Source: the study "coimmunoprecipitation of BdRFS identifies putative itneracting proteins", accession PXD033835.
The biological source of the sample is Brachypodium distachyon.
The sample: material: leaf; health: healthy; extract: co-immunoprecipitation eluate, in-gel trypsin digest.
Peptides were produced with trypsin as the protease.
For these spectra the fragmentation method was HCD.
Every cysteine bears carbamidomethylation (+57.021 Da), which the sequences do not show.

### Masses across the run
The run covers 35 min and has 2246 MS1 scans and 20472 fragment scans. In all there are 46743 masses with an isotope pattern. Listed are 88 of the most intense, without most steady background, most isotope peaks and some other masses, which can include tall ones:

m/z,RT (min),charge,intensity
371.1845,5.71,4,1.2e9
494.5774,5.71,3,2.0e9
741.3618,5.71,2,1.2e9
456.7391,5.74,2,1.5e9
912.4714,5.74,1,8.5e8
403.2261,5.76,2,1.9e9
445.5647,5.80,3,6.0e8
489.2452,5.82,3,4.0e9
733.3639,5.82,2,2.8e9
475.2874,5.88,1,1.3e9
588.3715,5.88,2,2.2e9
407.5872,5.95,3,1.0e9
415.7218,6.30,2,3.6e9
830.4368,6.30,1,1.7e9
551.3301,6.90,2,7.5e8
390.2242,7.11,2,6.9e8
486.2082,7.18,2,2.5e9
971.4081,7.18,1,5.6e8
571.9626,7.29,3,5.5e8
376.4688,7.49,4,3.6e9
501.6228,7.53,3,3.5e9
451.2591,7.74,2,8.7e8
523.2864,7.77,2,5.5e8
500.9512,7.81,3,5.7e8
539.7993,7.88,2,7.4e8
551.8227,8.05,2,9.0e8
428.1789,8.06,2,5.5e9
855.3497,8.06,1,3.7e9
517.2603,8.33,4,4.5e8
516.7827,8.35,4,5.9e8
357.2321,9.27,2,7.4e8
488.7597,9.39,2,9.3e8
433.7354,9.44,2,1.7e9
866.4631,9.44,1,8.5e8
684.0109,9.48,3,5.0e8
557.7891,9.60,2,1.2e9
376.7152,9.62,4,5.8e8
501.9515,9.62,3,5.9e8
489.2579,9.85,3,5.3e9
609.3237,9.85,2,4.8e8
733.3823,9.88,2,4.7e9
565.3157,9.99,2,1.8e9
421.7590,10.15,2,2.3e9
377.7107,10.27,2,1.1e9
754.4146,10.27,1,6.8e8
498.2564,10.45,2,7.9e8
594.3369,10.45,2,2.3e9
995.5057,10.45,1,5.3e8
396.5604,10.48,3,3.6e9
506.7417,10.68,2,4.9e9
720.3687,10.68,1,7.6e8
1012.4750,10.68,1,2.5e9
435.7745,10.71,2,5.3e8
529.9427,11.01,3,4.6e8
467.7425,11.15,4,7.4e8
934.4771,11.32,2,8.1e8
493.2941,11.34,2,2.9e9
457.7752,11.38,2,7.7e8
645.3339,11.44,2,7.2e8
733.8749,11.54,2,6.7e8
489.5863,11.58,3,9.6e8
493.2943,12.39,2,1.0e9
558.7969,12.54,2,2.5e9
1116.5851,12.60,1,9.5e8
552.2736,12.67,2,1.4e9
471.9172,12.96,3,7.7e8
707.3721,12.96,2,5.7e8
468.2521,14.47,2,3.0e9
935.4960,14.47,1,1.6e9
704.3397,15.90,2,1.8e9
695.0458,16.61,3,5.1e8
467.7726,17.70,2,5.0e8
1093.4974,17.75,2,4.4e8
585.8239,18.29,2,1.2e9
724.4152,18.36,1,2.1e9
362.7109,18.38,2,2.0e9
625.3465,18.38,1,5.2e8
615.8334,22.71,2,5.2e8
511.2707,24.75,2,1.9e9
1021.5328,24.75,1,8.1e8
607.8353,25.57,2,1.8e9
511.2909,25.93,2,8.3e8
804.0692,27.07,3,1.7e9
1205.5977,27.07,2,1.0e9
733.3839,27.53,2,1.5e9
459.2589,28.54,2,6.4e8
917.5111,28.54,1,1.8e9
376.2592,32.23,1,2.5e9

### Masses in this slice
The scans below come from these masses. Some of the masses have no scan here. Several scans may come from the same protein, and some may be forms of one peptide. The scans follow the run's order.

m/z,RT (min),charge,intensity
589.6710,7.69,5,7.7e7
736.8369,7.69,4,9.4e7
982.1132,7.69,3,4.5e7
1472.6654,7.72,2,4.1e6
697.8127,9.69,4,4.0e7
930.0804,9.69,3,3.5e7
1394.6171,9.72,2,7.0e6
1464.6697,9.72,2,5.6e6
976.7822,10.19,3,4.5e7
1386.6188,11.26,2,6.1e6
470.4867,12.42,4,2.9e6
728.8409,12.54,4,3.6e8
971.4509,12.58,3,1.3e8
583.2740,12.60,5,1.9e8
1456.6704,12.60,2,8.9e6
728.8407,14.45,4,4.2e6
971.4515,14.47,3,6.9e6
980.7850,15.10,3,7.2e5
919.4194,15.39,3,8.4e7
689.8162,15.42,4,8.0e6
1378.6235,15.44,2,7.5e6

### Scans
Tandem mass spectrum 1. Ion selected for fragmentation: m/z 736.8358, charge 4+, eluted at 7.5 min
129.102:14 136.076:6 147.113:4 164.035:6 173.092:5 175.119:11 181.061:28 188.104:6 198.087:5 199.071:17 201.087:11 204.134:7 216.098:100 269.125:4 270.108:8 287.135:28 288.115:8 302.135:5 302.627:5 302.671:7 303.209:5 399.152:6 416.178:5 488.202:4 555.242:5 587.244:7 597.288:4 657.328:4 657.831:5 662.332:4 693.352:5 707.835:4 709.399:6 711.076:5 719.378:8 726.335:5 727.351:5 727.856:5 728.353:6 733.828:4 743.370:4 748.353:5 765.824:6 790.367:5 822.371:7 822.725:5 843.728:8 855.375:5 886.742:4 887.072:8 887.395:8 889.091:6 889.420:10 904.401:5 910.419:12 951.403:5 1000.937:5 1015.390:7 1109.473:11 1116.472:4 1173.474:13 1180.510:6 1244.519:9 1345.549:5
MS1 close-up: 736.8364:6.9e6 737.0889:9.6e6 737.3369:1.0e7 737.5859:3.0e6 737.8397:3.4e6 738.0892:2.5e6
Possible identities:
1. SQAETGEIKGHYLNATAGTCEEM(+15.99)M(+15.99)KR: 99%
Source protein: Ribulose bisphosphate carboxylase large chain (rbcL, B3TN59)
Peak labels: y(1) 175.12 | y(2) 303.21 | y(4) 597.29 | y(5) 726.34 | y(6) 855.38 | y(7) 1015.39 | y(9) 1173.47 | y(9) 2+ 587.24 | y(10) 1244.52 | y(11) 1345.55 | y(13) 2+ 765.82 | y(14) 2+ 822.37 | y(17) 2+ 1000.94 | y(22) 3+ 843.73 | y(23) 3+ 886.74 | y(24) 3+ 910.42 | b(2) 216.10 | b(3) 287.14 | b(4) 416.18 | y(5)-CH4SO 662.33 | y(7)-CH4SO 951.40 | y(9)-CH4SO 1109.47 | y(9)-CH4SO 2+ 555.24 | y(10)-CH4SO 1180.51 | y(13)-CH4SO 2+ 733.83 | y(14)-CH4SO 2+ 790.37 | b(2)-H2O 198.09 | b(2)-NH3 199.07 | b(3)-H2O 269.13 | b(3)-NH3 270.11 | b(4)-NH3 399.15 | a(2) 188.10 | internal AT 173.09 | internal AE 201.09 | internal AET 302.14 | immonium Y 136.08 | y(23) 3+ 13C 887.07

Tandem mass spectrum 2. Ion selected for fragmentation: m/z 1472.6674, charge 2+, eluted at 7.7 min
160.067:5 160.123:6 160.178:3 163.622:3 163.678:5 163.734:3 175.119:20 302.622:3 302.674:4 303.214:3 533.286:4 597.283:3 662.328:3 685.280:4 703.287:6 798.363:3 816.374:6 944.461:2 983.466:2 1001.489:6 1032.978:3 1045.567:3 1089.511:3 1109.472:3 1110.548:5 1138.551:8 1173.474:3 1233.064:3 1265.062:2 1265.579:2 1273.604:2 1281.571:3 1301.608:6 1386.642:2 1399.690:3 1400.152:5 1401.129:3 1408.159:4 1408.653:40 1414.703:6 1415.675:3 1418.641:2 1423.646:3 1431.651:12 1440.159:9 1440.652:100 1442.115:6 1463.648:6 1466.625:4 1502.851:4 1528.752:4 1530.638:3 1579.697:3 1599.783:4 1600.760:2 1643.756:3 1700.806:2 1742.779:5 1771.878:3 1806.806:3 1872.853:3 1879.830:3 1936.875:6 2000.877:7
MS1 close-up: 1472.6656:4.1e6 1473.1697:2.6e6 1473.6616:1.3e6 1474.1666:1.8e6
Same neutral mass as scan 1, at another charge and at about the same time. Recurring here: scan 1's y(1), y(2), y(4) and y(9).
Possible identities:
1. SQAETGEIKGHYLNATAGTCEEM(+15.99)M(+15.99)KR: 99%
Source protein: Ribulose bisphosphate carboxylase large chain (rbcL, B3TN59)
Peak labels: y(1) 175.12 | y(2) 303.21 | y(4) 597.28 | y(9) 1173.47 | y(13) 1530.64 | y(15) 1806.81 | y(17) 2000.88 | y(22) 2+ 1265.06 | b(7) 703.29 | b(8) 816.37 | b(9) 944.46 | b(10) 1001.49 | b(11) 1138.55 | b(12) 1301.61 | b(13) 1414.70 | b(14) 1528.75 | b(15) 1599.78 | b(16) 1700.81 | b(17) 1771.88 | y(4)-CH4SO 533.29 | y(5)-CH4SO 662.33 | y(9)-CH4SO 1109.47 | y(15)-CH4SO 1742.78 | y(17)-CH4SO 1936.88 | b(7)-H2O 685.28 | b(8)-H2O 798.36 | b(10)-H2O 983.47 | a(11) 1110.55 | p-H2O 2+ 1463.65

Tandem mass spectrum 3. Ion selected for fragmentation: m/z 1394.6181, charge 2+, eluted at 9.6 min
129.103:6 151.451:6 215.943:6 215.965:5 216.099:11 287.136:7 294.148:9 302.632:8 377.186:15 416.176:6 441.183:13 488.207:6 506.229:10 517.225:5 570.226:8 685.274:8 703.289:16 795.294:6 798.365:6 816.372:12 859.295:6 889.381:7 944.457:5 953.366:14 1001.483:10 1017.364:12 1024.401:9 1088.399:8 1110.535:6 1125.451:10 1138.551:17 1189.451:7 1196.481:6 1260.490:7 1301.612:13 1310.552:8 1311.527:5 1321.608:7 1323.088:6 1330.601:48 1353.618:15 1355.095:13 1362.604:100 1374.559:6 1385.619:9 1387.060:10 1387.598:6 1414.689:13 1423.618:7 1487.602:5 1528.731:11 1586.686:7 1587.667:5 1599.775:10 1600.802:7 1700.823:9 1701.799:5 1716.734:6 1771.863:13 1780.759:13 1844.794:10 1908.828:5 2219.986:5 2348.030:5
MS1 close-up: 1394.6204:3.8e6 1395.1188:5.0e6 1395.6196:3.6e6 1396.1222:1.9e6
Relative to scan 1, the neutral mass is about 156.09 Da lighter. The peaks in common include that scan's b(2), b(3) and b(4). Shifted by that mass: that scan's y(7) to 859.30 (y(6) here), y(9) to 1017.36 (y(8) here), y(11) to 1189.45 (y(10) here).
Possible identities:
1. SQAETGEIKGHYLNATAGTCEEM(+15.99)M(+15.99)K: 99%
Source protein: Ribulose bisphosphate carboxylase large chain (rbcL, B3TN59)
Peak labels: y(2) 294.15 | y(3) 441.18 | y(4) 570.23 | y(6) 859.30 | y(8) 1017.36 | y(9) 1088.40 | y(10) 1189.45 | y(11) 1260.49 | y(13) 1487.60 | b(2) 216.10 | b(3) 287.14 | b(4) 416.18 | b(5) 517.23 | b(7) 703.29 | b(8) 816.37 | b(9) 944.46 | b(10) 1001.48 | b(11) 1138.55 | b(12) 1301.61 | b(13) 1414.69 | b(14) 1528.73 | b(15) 1599.78 | b(16) 1700.82 | b(17) 1771.86 | b(22) 2348.03 | y(1)-H2O 129.10 | y(3)-CH4SO 377.19 | y(4)-CH4SO 506.23 | y(8)-CH4SO 953.37 | y(9)-CH4SO 1024.40 | y(10)-CH4SO 1125.45 | y(13)-CH4SO 1423.62 | y(14)-CH4SO 1586.69 | y(16)-CH4SO 1780.76 | b(7)-H2O 685.27 | b(8)-H2O 798.37 | p-H2O 2+ 1385.62

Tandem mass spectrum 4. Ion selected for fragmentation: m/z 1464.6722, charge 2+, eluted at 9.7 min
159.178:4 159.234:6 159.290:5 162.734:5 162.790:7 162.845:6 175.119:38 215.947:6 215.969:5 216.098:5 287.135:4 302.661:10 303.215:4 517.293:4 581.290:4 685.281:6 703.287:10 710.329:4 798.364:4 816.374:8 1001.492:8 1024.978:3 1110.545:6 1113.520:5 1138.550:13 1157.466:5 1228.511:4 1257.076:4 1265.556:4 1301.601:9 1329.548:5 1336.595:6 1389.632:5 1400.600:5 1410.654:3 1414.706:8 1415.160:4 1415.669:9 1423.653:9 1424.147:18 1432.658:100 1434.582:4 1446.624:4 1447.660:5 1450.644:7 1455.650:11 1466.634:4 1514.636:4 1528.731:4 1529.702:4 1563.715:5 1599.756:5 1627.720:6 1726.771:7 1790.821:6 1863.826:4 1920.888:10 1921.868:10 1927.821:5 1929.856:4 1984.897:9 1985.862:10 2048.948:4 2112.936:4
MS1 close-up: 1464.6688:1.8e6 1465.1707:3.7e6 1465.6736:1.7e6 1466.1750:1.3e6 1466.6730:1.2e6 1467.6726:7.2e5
Compared with scan 1, the neutral mass is about 15.98 Da lighter. The peaks in common include that scan's b(2), b(3), y(1) and y(2). Shifted by that mass: that scan's y(4) to 581.29, y(9) to 1157.47, y(10) to 1228.51, y(11) to 1329.55.
Possible identities:
1. SQAETGEIKGHYLNATAGTCEEM(+15.99)MKR: 60%
2. SQAETGEIKGHYLNATAGTCEEMM(+15.99)KR: 35%
Source protein: Ribulose bisphosphate carboxylase large chain (rbcL, B3TN59)
Peak labels (top candidate): y(1) 175.12 | y(2) 303.22 | y(4) 581.29 | y(5) 710.33 | y(9) 1157.47 | y(10) 1228.51 | y(11) 1329.55 | y(12) 1400.60 | y(13) 1514.64 | y(14) 1627.72 | y(15) 1790.82 | y(16) 1927.82 | y(17) 1984.90 | y(18) 2112.94 | y(19) 2+ 1113.52 | y(22) 2+ 1257.08 | b(2) 216.10 | b(3) 287.14 | b(7) 703.29 | b(8) 816.37 | b(10) 1001.49 | b(11) 1138.55 | b(12) 1301.60 | b(13) 1414.71 | b(14) 1528.73 | b(15) 1599.76 | y(4)-CH4SO 517.29 | y(11)-CH4SO 1265.56 | y(12)-CH4SO 1336.60 | y(13)-CH4SO 1450.64 | y(14)-CH4SO 1563.72 | y(18)-CH4SO 2048.95 | b(7)-H2O 685.28 | b(8)-H2O 798.36 | a(11) 1110.55 | p-CH4SO 2+ 1432.66 | p-H2O 2+ 1455.65

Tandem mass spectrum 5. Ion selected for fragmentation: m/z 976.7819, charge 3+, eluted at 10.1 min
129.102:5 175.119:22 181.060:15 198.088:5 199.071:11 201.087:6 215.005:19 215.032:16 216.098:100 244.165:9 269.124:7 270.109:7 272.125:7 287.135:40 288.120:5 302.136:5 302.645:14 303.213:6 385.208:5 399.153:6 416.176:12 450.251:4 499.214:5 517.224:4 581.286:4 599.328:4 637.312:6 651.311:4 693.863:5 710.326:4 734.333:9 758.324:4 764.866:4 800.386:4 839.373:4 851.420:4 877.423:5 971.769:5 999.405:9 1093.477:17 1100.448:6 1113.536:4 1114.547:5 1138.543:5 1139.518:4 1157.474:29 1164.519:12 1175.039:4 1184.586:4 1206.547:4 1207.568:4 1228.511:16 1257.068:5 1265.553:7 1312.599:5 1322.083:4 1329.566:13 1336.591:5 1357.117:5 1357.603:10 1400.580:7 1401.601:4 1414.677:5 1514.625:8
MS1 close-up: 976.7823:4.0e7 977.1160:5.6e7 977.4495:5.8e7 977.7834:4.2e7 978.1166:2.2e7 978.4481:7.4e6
Relative to scan 1, this peptide measures about 15.99 Da lighter. Recurring here: that scan's b(2), b(3), b(4), y(1) and y(2). Shifted by that mass: scan 1's y(4) to 581.29, y(6) to 839.37, y(7) to 999.41, y(9) to 1157.47, y(10) to 1228.51.
Possible identities:
1. SQAETGEIKGHYLNATAGTCEEMM(+15.99)KR: 55%
2. SQAETGEIKGHYLNATAGTCEEM(+15.99)MKR: 40%
Source protein: Ribulose bisphosphate carboxylase large chain (rbcL, B3TN59)
Peak labels (top candidate): y(1) 175.12 | y(2) 303.21 | y(3) 450.25 | y(4) 581.29 | y(5) 710.33 | y(6) 839.37 | y(7) 999.41 | y(8) 1100.45 | y(9) 1157.47 | y(10) 1228.51 | y(11) 1329.57 | y(12) 1400.58 | y(13) 1514.63 | y(19) 2+ 1113.54 | y(21) 2+ 1206.55 | y(22) 2+ 1257.07 | y(24) 2+ 1357.12 | b(2) 216.10 | b(3) 287.14 | b(4) 416.18 | b(5) 517.22 | b(11) 1138.54 | b(12) 2+ 651.31 | b(13) 1414.68 | b(14) 2+ 764.87 | b(15) 2+ 800.39 | y(9)-CH4SO 1093.48 | y(11)-CH4SO 1265.55 | y(12)-CH4SO 1336.59 | y(23)-H2O 2+ 1312.60 | b(2)-H2O 198.09 | b(2)-NH3 199.07 | b(3)-H2O 269.12 | b(3)-NH3 270.11 | b(4)-NH3 399.15 | b(5)-H2O 499.21 | b(17)-H2O 2+ 877.42 | internal AE 201.09 | internal ETG 288.12 | internal AET 302.14

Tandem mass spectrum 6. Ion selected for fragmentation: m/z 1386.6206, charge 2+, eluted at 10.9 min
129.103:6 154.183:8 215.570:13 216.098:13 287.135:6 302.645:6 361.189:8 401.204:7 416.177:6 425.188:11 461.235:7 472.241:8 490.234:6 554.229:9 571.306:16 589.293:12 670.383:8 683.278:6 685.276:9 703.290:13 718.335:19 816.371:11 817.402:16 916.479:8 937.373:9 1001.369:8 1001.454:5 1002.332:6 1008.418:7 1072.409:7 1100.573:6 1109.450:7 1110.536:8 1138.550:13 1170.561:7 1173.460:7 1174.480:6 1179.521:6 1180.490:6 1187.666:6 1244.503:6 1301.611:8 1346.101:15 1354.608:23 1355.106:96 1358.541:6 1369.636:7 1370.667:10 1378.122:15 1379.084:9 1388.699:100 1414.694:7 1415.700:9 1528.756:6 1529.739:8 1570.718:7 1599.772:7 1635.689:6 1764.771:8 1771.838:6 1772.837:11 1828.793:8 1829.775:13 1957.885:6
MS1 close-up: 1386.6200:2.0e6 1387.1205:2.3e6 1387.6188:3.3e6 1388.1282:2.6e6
Relative to scan 3, this peptide measures about 15.99 Da lighter. Shared peaks include scan 3's b(7), b(8), b(11), b(12), b(13), b(14), b(15) and b(17). Shifted by that mass: that scan's y(3) to 425.19, y(4) to 554.23, y(8) to 1001.37, y(9) to 1072.41, y(10) to 1173.46.
Possible identities:
1. SQAETGEIKGHYLNATAGTCEEMM(+15.99)K: 55%
2. SQAETGEIKGHYLNATAGTCEEM(+15.99)MK: 45%
Source protein: Ribulose bisphosphate carboxylase large chain (rbcL, B3TN59)
Peak labels (top candidate): y(3) 425.19 | y(4) 554.23 | y(5) 683.28 | y(8) 1001.37 | y(9) 1072.41 | y(10) 1173.46 | y(11) 1244.50 | y(12) 1358.54 | b(2) 216.10 | b(3) 287.14 | b(4) 416.18 | b(7) 703.29 | b(8) 816.37 | b(11) 1138.55 | b(12) 1301.61 | b(13) 1414.69 | b(14) 1528.76 | b(15) 1599.77 | b(17) 1771.84 | y(1)-H2O 129.10 | y(3)-CH4SO 361.19 | y(4)-CH4SO 490.23 | y(8)-CH4SO 937.37 | y(9)-CH4SO 1008.42 | y(11)-CH4SO 1180.49 | y(16)-CH4SO 1764.77 | b(7)-H2O 685.28 | p-NH3 2+ 1378.12 | internal TGEI 401.20 | b(13) 13C 1415.70 | b(17) 13C 1772.84

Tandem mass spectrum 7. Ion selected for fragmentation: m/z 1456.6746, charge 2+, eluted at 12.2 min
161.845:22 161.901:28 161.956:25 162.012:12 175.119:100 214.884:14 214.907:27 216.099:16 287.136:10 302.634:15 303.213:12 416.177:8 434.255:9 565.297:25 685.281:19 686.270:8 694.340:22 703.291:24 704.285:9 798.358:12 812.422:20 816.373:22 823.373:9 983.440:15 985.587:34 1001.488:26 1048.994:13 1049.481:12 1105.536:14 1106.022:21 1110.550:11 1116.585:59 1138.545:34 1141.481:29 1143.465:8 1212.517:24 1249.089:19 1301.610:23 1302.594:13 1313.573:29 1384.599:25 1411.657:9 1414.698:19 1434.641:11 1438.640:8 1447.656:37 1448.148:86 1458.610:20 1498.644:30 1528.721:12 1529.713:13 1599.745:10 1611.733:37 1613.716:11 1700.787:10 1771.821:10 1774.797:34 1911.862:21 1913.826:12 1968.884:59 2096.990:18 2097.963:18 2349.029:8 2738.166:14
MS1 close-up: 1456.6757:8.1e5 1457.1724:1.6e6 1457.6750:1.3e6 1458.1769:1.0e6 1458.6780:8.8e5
Relative to scan 1, this peptide measures about 31.98 Da lighter. The peaks in common include scan 1's b(2), b(3), b(4), y(1) and y(2). Moved by the same mass: that scan's y(4) to 565.30, y(5) to 694.34, y(9) to 1141.48, y(10) to 1212.52, y(11) to 1313.57.
Possible identities:
1. SQAETGEIKGHYLNATAGTCEEMMKR: 99%
Source protein: Ribulose bisphosphate carboxylase large chain (rbcL, B3TN59)
Peak labels: y(1) 175.12 | y(2) 303.21 | y(3) 434.26 | y(4) 565.30 | y(5) 694.34 | y(6) 823.37 | y(9) 1141.48 | y(10) 1212.52 | y(11) 1313.57 | y(12) 1384.60 | y(13) 1498.64 | y(14) 1611.73 | y(15) 1774.80 | y(16) 1911.86 | y(17) 1968.88 | y(18) 2096.99 | y(18) 2+ 1048.99 | y(19) 2+ 1105.54 | y(22) 2+ 1249.09 | b(2) 216.10 | b(3) 287.14 | b(4) 416.18 | b(7) 703.29 | b(8) 816.37 | b(10) 1001.49 | b(11) 1138.55 | b(12) 1301.61 | b(13) 1414.70 | b(14) 1528.72 | b(7)-H2O 685.28 | b(7)-NH3 686.27 | b(8)-H2O 798.36 | a(11) 1110.55 | p-H2O 2+ 1447.66 | p-NH3 2+ 1448.15 | b(14) 13C 1529.71

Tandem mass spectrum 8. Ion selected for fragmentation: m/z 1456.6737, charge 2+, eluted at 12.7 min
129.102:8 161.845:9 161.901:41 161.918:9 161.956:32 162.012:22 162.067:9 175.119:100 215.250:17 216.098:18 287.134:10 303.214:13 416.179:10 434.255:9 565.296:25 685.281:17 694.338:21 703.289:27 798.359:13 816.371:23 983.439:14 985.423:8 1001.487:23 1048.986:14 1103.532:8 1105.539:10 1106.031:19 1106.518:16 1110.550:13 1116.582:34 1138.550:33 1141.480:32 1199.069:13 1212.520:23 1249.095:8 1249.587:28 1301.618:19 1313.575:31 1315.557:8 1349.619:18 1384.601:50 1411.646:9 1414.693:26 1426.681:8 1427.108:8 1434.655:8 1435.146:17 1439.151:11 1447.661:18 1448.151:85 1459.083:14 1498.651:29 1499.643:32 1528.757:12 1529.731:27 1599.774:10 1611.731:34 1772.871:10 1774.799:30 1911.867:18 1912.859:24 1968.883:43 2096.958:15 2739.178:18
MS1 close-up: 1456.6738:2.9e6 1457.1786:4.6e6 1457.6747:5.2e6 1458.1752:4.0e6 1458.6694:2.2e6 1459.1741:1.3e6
Same precursor as scan 7. The peaks in common include scan 7's y(14), y(15), y(16), y(17), y(18), y(18) 2+, y(19) 2+ and y(22) 2+.
Possible identities:
1. SQAETGEIKGHYLNATAGTCEEMMKR: 99%
Source protein: Ribulose bisphosphate carboxylase large chain (rbcL, B3TN59)
Peak labels: y(1) 175.12 | y(2) 303.21 | y(3) 434.26 | y(4) 565.30 | y(5) 694.34 | y(9) 1141.48 | y(10) 1212.52 | y(11) 1313.58 | y(12) 1384.60 | y(13) 1498.65 | y(14) 1611.73 | y(15) 1774.80 | y(16) 1911.87 | y(17) 1968.88 | y(18) 2096.96 | y(18) 2+ 1048.99 | y(19) 2+ 1105.54 | y(22) 2+ 1249.10 | b(2) 216.10 | b(3) 287.13 | b(4) 416.18 | b(7) 703.29 | b(8) 816.37 | b(10) 1001.49 | b(11) 1138.55 | b(12) 1301.62 | b(13) 1414.69 | b(14) 1528.76 | b(15) 1599.77 | b(7)-H2O 685.28 | b(8)-H2O 798.36 | a(11) 1110.55 | p-H2O 2+ 1447.66 | p-NH3 2+ 1448.15 | y(13) 13C 1499.64 | y(16) 13C 1912.86

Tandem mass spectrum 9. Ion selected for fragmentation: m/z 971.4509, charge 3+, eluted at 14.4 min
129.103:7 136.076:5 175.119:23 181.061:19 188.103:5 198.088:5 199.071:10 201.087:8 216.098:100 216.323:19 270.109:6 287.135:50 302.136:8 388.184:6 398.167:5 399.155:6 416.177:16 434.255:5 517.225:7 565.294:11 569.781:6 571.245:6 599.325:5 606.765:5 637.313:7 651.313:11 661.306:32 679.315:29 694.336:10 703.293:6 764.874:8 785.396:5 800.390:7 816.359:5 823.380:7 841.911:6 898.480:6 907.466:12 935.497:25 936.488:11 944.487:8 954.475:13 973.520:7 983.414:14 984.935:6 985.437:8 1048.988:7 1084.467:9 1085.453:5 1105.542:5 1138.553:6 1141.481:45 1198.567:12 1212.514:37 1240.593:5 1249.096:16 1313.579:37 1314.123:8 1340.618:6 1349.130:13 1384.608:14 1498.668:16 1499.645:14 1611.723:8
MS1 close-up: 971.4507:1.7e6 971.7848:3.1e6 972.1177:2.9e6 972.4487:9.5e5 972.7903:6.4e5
Same neutral mass as scan 8, at another charge, but 2 min later. The peaks in common include scan 8's y(10), y(11), y(12), y(13), y(14), y(18) 2+, y(19) 2+ and y(22) 2+.
Possible identities:
1. SQAETGEIKGHYLNATAGTCEEMMKR: 99%
Source protein: Ribulose bisphosphate carboxylase large chain (rbcL, B3TN59)
Peak labels: y(1) 175.12 | y(3) 434.26 | y(4) 565.29 | y(5) 694.34 | y(6) 823.38 | y(7) 983.41 | y(8) 1084.47 | y(9) 1141.48 | y(9) 2+ 571.25 | y(10) 1212.51 | y(10) 2+ 606.77 | y(11) 1313.58 | y(12) 1384.61 | y(13) 1498.67 | y(14) 1611.72 | y(17) 2+ 984.94 | y(18) 2+ 1048.99 | y(19) 2+ 1105.54 | y(21) 2+ 1198.57 | y(22) 2+ 1249.10 | y(24) 2+ 1349.13 | b(2) 216.10 | b(3) 287.14 | b(4) 416.18 | b(5) 517.23 | b(7) 703.29 | b(8) 816.36 | b(9) 944.49 | b(11) 1138.55 | b(11) 2+ 569.78 | b(12) 2+ 651.31 | b(14) 2+ 764.87 | b(15) 2+ 800.39 | y(22)-NH3 2+ 1240.59 | y(24)-NH3 2+ 1340.62 | b(2)-H2O 198.09 | b(2)-NH3 199.07 | b(3)-NH3 270.11 | b(4)-H2O 398.17 | b(4)-NH3 399.16 | b(16)-H2O 2+ 841.91 | a(2) 188.10 | a(4) 388.18 | internal AE 201.09 | internal AET 302.14 | immonium Y 136.08 | y(17) 2+ 13C 985.44

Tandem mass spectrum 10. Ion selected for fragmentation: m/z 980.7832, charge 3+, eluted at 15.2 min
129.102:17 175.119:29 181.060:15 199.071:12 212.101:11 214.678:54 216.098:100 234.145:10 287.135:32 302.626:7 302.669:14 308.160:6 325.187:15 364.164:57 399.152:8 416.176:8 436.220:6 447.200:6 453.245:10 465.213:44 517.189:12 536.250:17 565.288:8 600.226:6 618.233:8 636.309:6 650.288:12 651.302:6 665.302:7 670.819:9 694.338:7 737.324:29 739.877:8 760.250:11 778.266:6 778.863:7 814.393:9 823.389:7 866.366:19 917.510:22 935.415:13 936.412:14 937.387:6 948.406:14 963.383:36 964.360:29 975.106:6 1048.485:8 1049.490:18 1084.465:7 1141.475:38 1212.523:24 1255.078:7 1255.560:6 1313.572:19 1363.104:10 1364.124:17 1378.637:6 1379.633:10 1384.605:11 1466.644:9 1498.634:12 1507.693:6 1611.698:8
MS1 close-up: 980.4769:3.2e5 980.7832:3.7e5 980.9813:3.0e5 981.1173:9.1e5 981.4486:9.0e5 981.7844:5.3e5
Compared with scan 7, the neutral mass is about 27.99 Da heavier. Recurring here: scan 7's y(5), y(6), y(9), y(10), y(11), y(12), y(13) and y(14).
Possible identities:
1. SQAET(+27.99)GEIKGHYLNATAGTCEEMMKR: 75%
2. SQAETGEIK(+27.99)GHYLNATAGTCEEMMKR: 5%
Source protein: Ribulose bisphosphate carboxylase large chain (rbcL, B3TN59), if the peptide is right
Peak labels (top candidate): y(1) 175.12 | y(4) 565.29 | y(5) 694.34 | y(6) 823.39 | y(8) 1084.47 | y(9) 1141.48 | y(10) 1212.52 | y(11) 1313.57 | y(12) 1384.61 | y(13) 1498.63 | y(14) 1611.70 | y(24) 2+ 1363.10 | b(2) 216.10 | b(3) 287.14 | b(4) 416.18 | b(12) 2+ 665.30 | b(14) 2+ 778.86 | b(15) 2+ 814.39 | b(2)-NH3 199.07 | b(4)-NH3 399.15 | p-NH3 3+ 975.11

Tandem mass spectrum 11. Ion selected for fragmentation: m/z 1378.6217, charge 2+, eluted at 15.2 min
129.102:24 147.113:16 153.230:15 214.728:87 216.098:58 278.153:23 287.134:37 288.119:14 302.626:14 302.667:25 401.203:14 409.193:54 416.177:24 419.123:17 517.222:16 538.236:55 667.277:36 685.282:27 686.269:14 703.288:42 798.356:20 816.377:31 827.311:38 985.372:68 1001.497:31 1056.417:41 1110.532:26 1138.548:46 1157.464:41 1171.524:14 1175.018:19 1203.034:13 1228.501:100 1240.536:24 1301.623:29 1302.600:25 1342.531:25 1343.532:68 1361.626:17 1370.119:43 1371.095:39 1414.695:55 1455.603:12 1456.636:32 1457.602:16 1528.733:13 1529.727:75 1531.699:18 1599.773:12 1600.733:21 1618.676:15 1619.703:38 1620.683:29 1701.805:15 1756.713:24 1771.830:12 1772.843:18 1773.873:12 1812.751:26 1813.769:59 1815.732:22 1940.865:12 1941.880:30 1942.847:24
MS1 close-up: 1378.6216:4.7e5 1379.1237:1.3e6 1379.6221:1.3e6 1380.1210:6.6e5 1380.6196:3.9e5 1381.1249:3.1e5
Compared with scan 3, the neutral mass is about 31.99 Da lighter. Shared peaks include scan 3's b(7), b(8), b(10), b(11), b(12), b(13), b(14) and b(15). Shifted by that mass: scan 3's y(3) to 409.19, y(4) to 538.24, y(6) to 827.31, y(8) to 985.37, y(9) to 1056.42.
Possible identities:
1. SQAETGEIKGHYLNATAGTCEEMMK: 99%
Source protein: Ribulose bisphosphate carboxylase large chain (rbcL, B3TN59)
Peak labels: y(1) 147.11 | y(2) 278.15 | y(3) 409.19 | y(4) 538.24 | y(5) 667.28 | y(6) 827.31 | y(8) 985.37 | y(9) 1056.42 | y(10) 1157.46 | y(11) 1228.50 | y(12) 1342.53 | y(14) 1618.68 | y(16) 1812.75 | y(17) 1940.87 | b(2) 216.10 | b(3) 287.13 | b(4) 416.18 | b(5) 517.22 | b(7) 703.29 | b(8) 816.38 | b(10) 1001.50 | b(11) 1138.55 | b(12) 1301.62 | b(13) 1414.70 | b(14) 1528.73 | b(15) 1599.77 | y(1)-H2O 129.10 | b(7)-H2O 685.28 | b(7)-NH3 686.27 | b(8)-H2O 798.36 | p-NH3 2+ 1370.12 | internal ETG 288.12 | internal TGEI 401.20 | internal CEE 419.12

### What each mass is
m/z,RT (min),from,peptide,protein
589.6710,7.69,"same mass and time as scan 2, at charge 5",SQAETGEIKGHYLNATAGTCEEM(+15.99)M(+15.99)KR,rbcL
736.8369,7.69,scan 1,SQAETGEIKGHYLNATAGTCEEM(+15.99)M(+15.99)KR,rbcL
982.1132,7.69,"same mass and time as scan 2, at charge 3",SQAETGEIKGHYLNATAGTCEEM(+15.99)M(+15.99)KR,rbcL
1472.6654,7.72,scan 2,SQAETGEIKGHYLNATAGTCEEM(+15.99)M(+15.99)KR,rbcL
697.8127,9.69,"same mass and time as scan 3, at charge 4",SQAETGEIKGHYLNATAGTCEEM(+15.99)M(+15.99)K,rbcL
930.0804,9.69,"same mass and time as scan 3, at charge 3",SQAETGEIKGHYLNATAGTCEEM(+15.99)M(+15.99)K,rbcL
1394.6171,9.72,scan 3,SQAETGEIKGHYLNATAGTCEEM(+15.99)M(+15.99)K,rbcL
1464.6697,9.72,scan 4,SQAETGEIKGHYLNATAGTCEEM(+15.99)MKR (site uncertain),rbcL
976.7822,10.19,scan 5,SQAETGEIKGHYLNATAGTCEEMM(+15.99)KR (site uncertain),rbcL
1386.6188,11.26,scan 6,SQAETGEIKGHYLNATAGTCEEMM(+15.99)K (site uncertain),rbcL
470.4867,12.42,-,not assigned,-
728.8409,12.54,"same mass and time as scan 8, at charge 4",SQAETGEIKGHYLNATAGTCEEMMKR,rbcL
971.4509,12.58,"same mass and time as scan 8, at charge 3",SQAETGEIKGHYLNATAGTCEEMMKR,rbcL
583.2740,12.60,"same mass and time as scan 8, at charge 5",SQAETGEIKGHYLNATAGTCEEMMKR,rbcL
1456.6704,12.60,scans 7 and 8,SQAETGEIKGHYLNATAGTCEEMMKR,rbcL
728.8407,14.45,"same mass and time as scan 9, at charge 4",SQAETGEIKGHYLNATAGTCEEMMKR,rbcL
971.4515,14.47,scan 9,SQAETGEIKGHYLNATAGTCEEMMKR,rbcL
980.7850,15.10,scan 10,SQAET(+27.99)GEIKGHYLNATAGTCEEMMKR (uncertain),"rbcL, if the peptide is right"
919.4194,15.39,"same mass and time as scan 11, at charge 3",SQAETGEIKGHYLNATAGTCEEMMK,rbcL
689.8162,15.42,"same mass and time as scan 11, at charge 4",SQAETGEIKGHYLNATAGTCEEMMK,rbcL
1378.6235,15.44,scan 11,SQAETGEIKGHYLNATAGTCEEMMK,rbcL

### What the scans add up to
- Scans 1, 2, 3, 4, 5, 6, 7, 8, 9 and 11: 2 peptides of Ribulose bisphosphate carboxylase large chain (rbcL, B3TN59). These scans cover residues 228-253 of its 476 residues. Scan 10 may belong here too.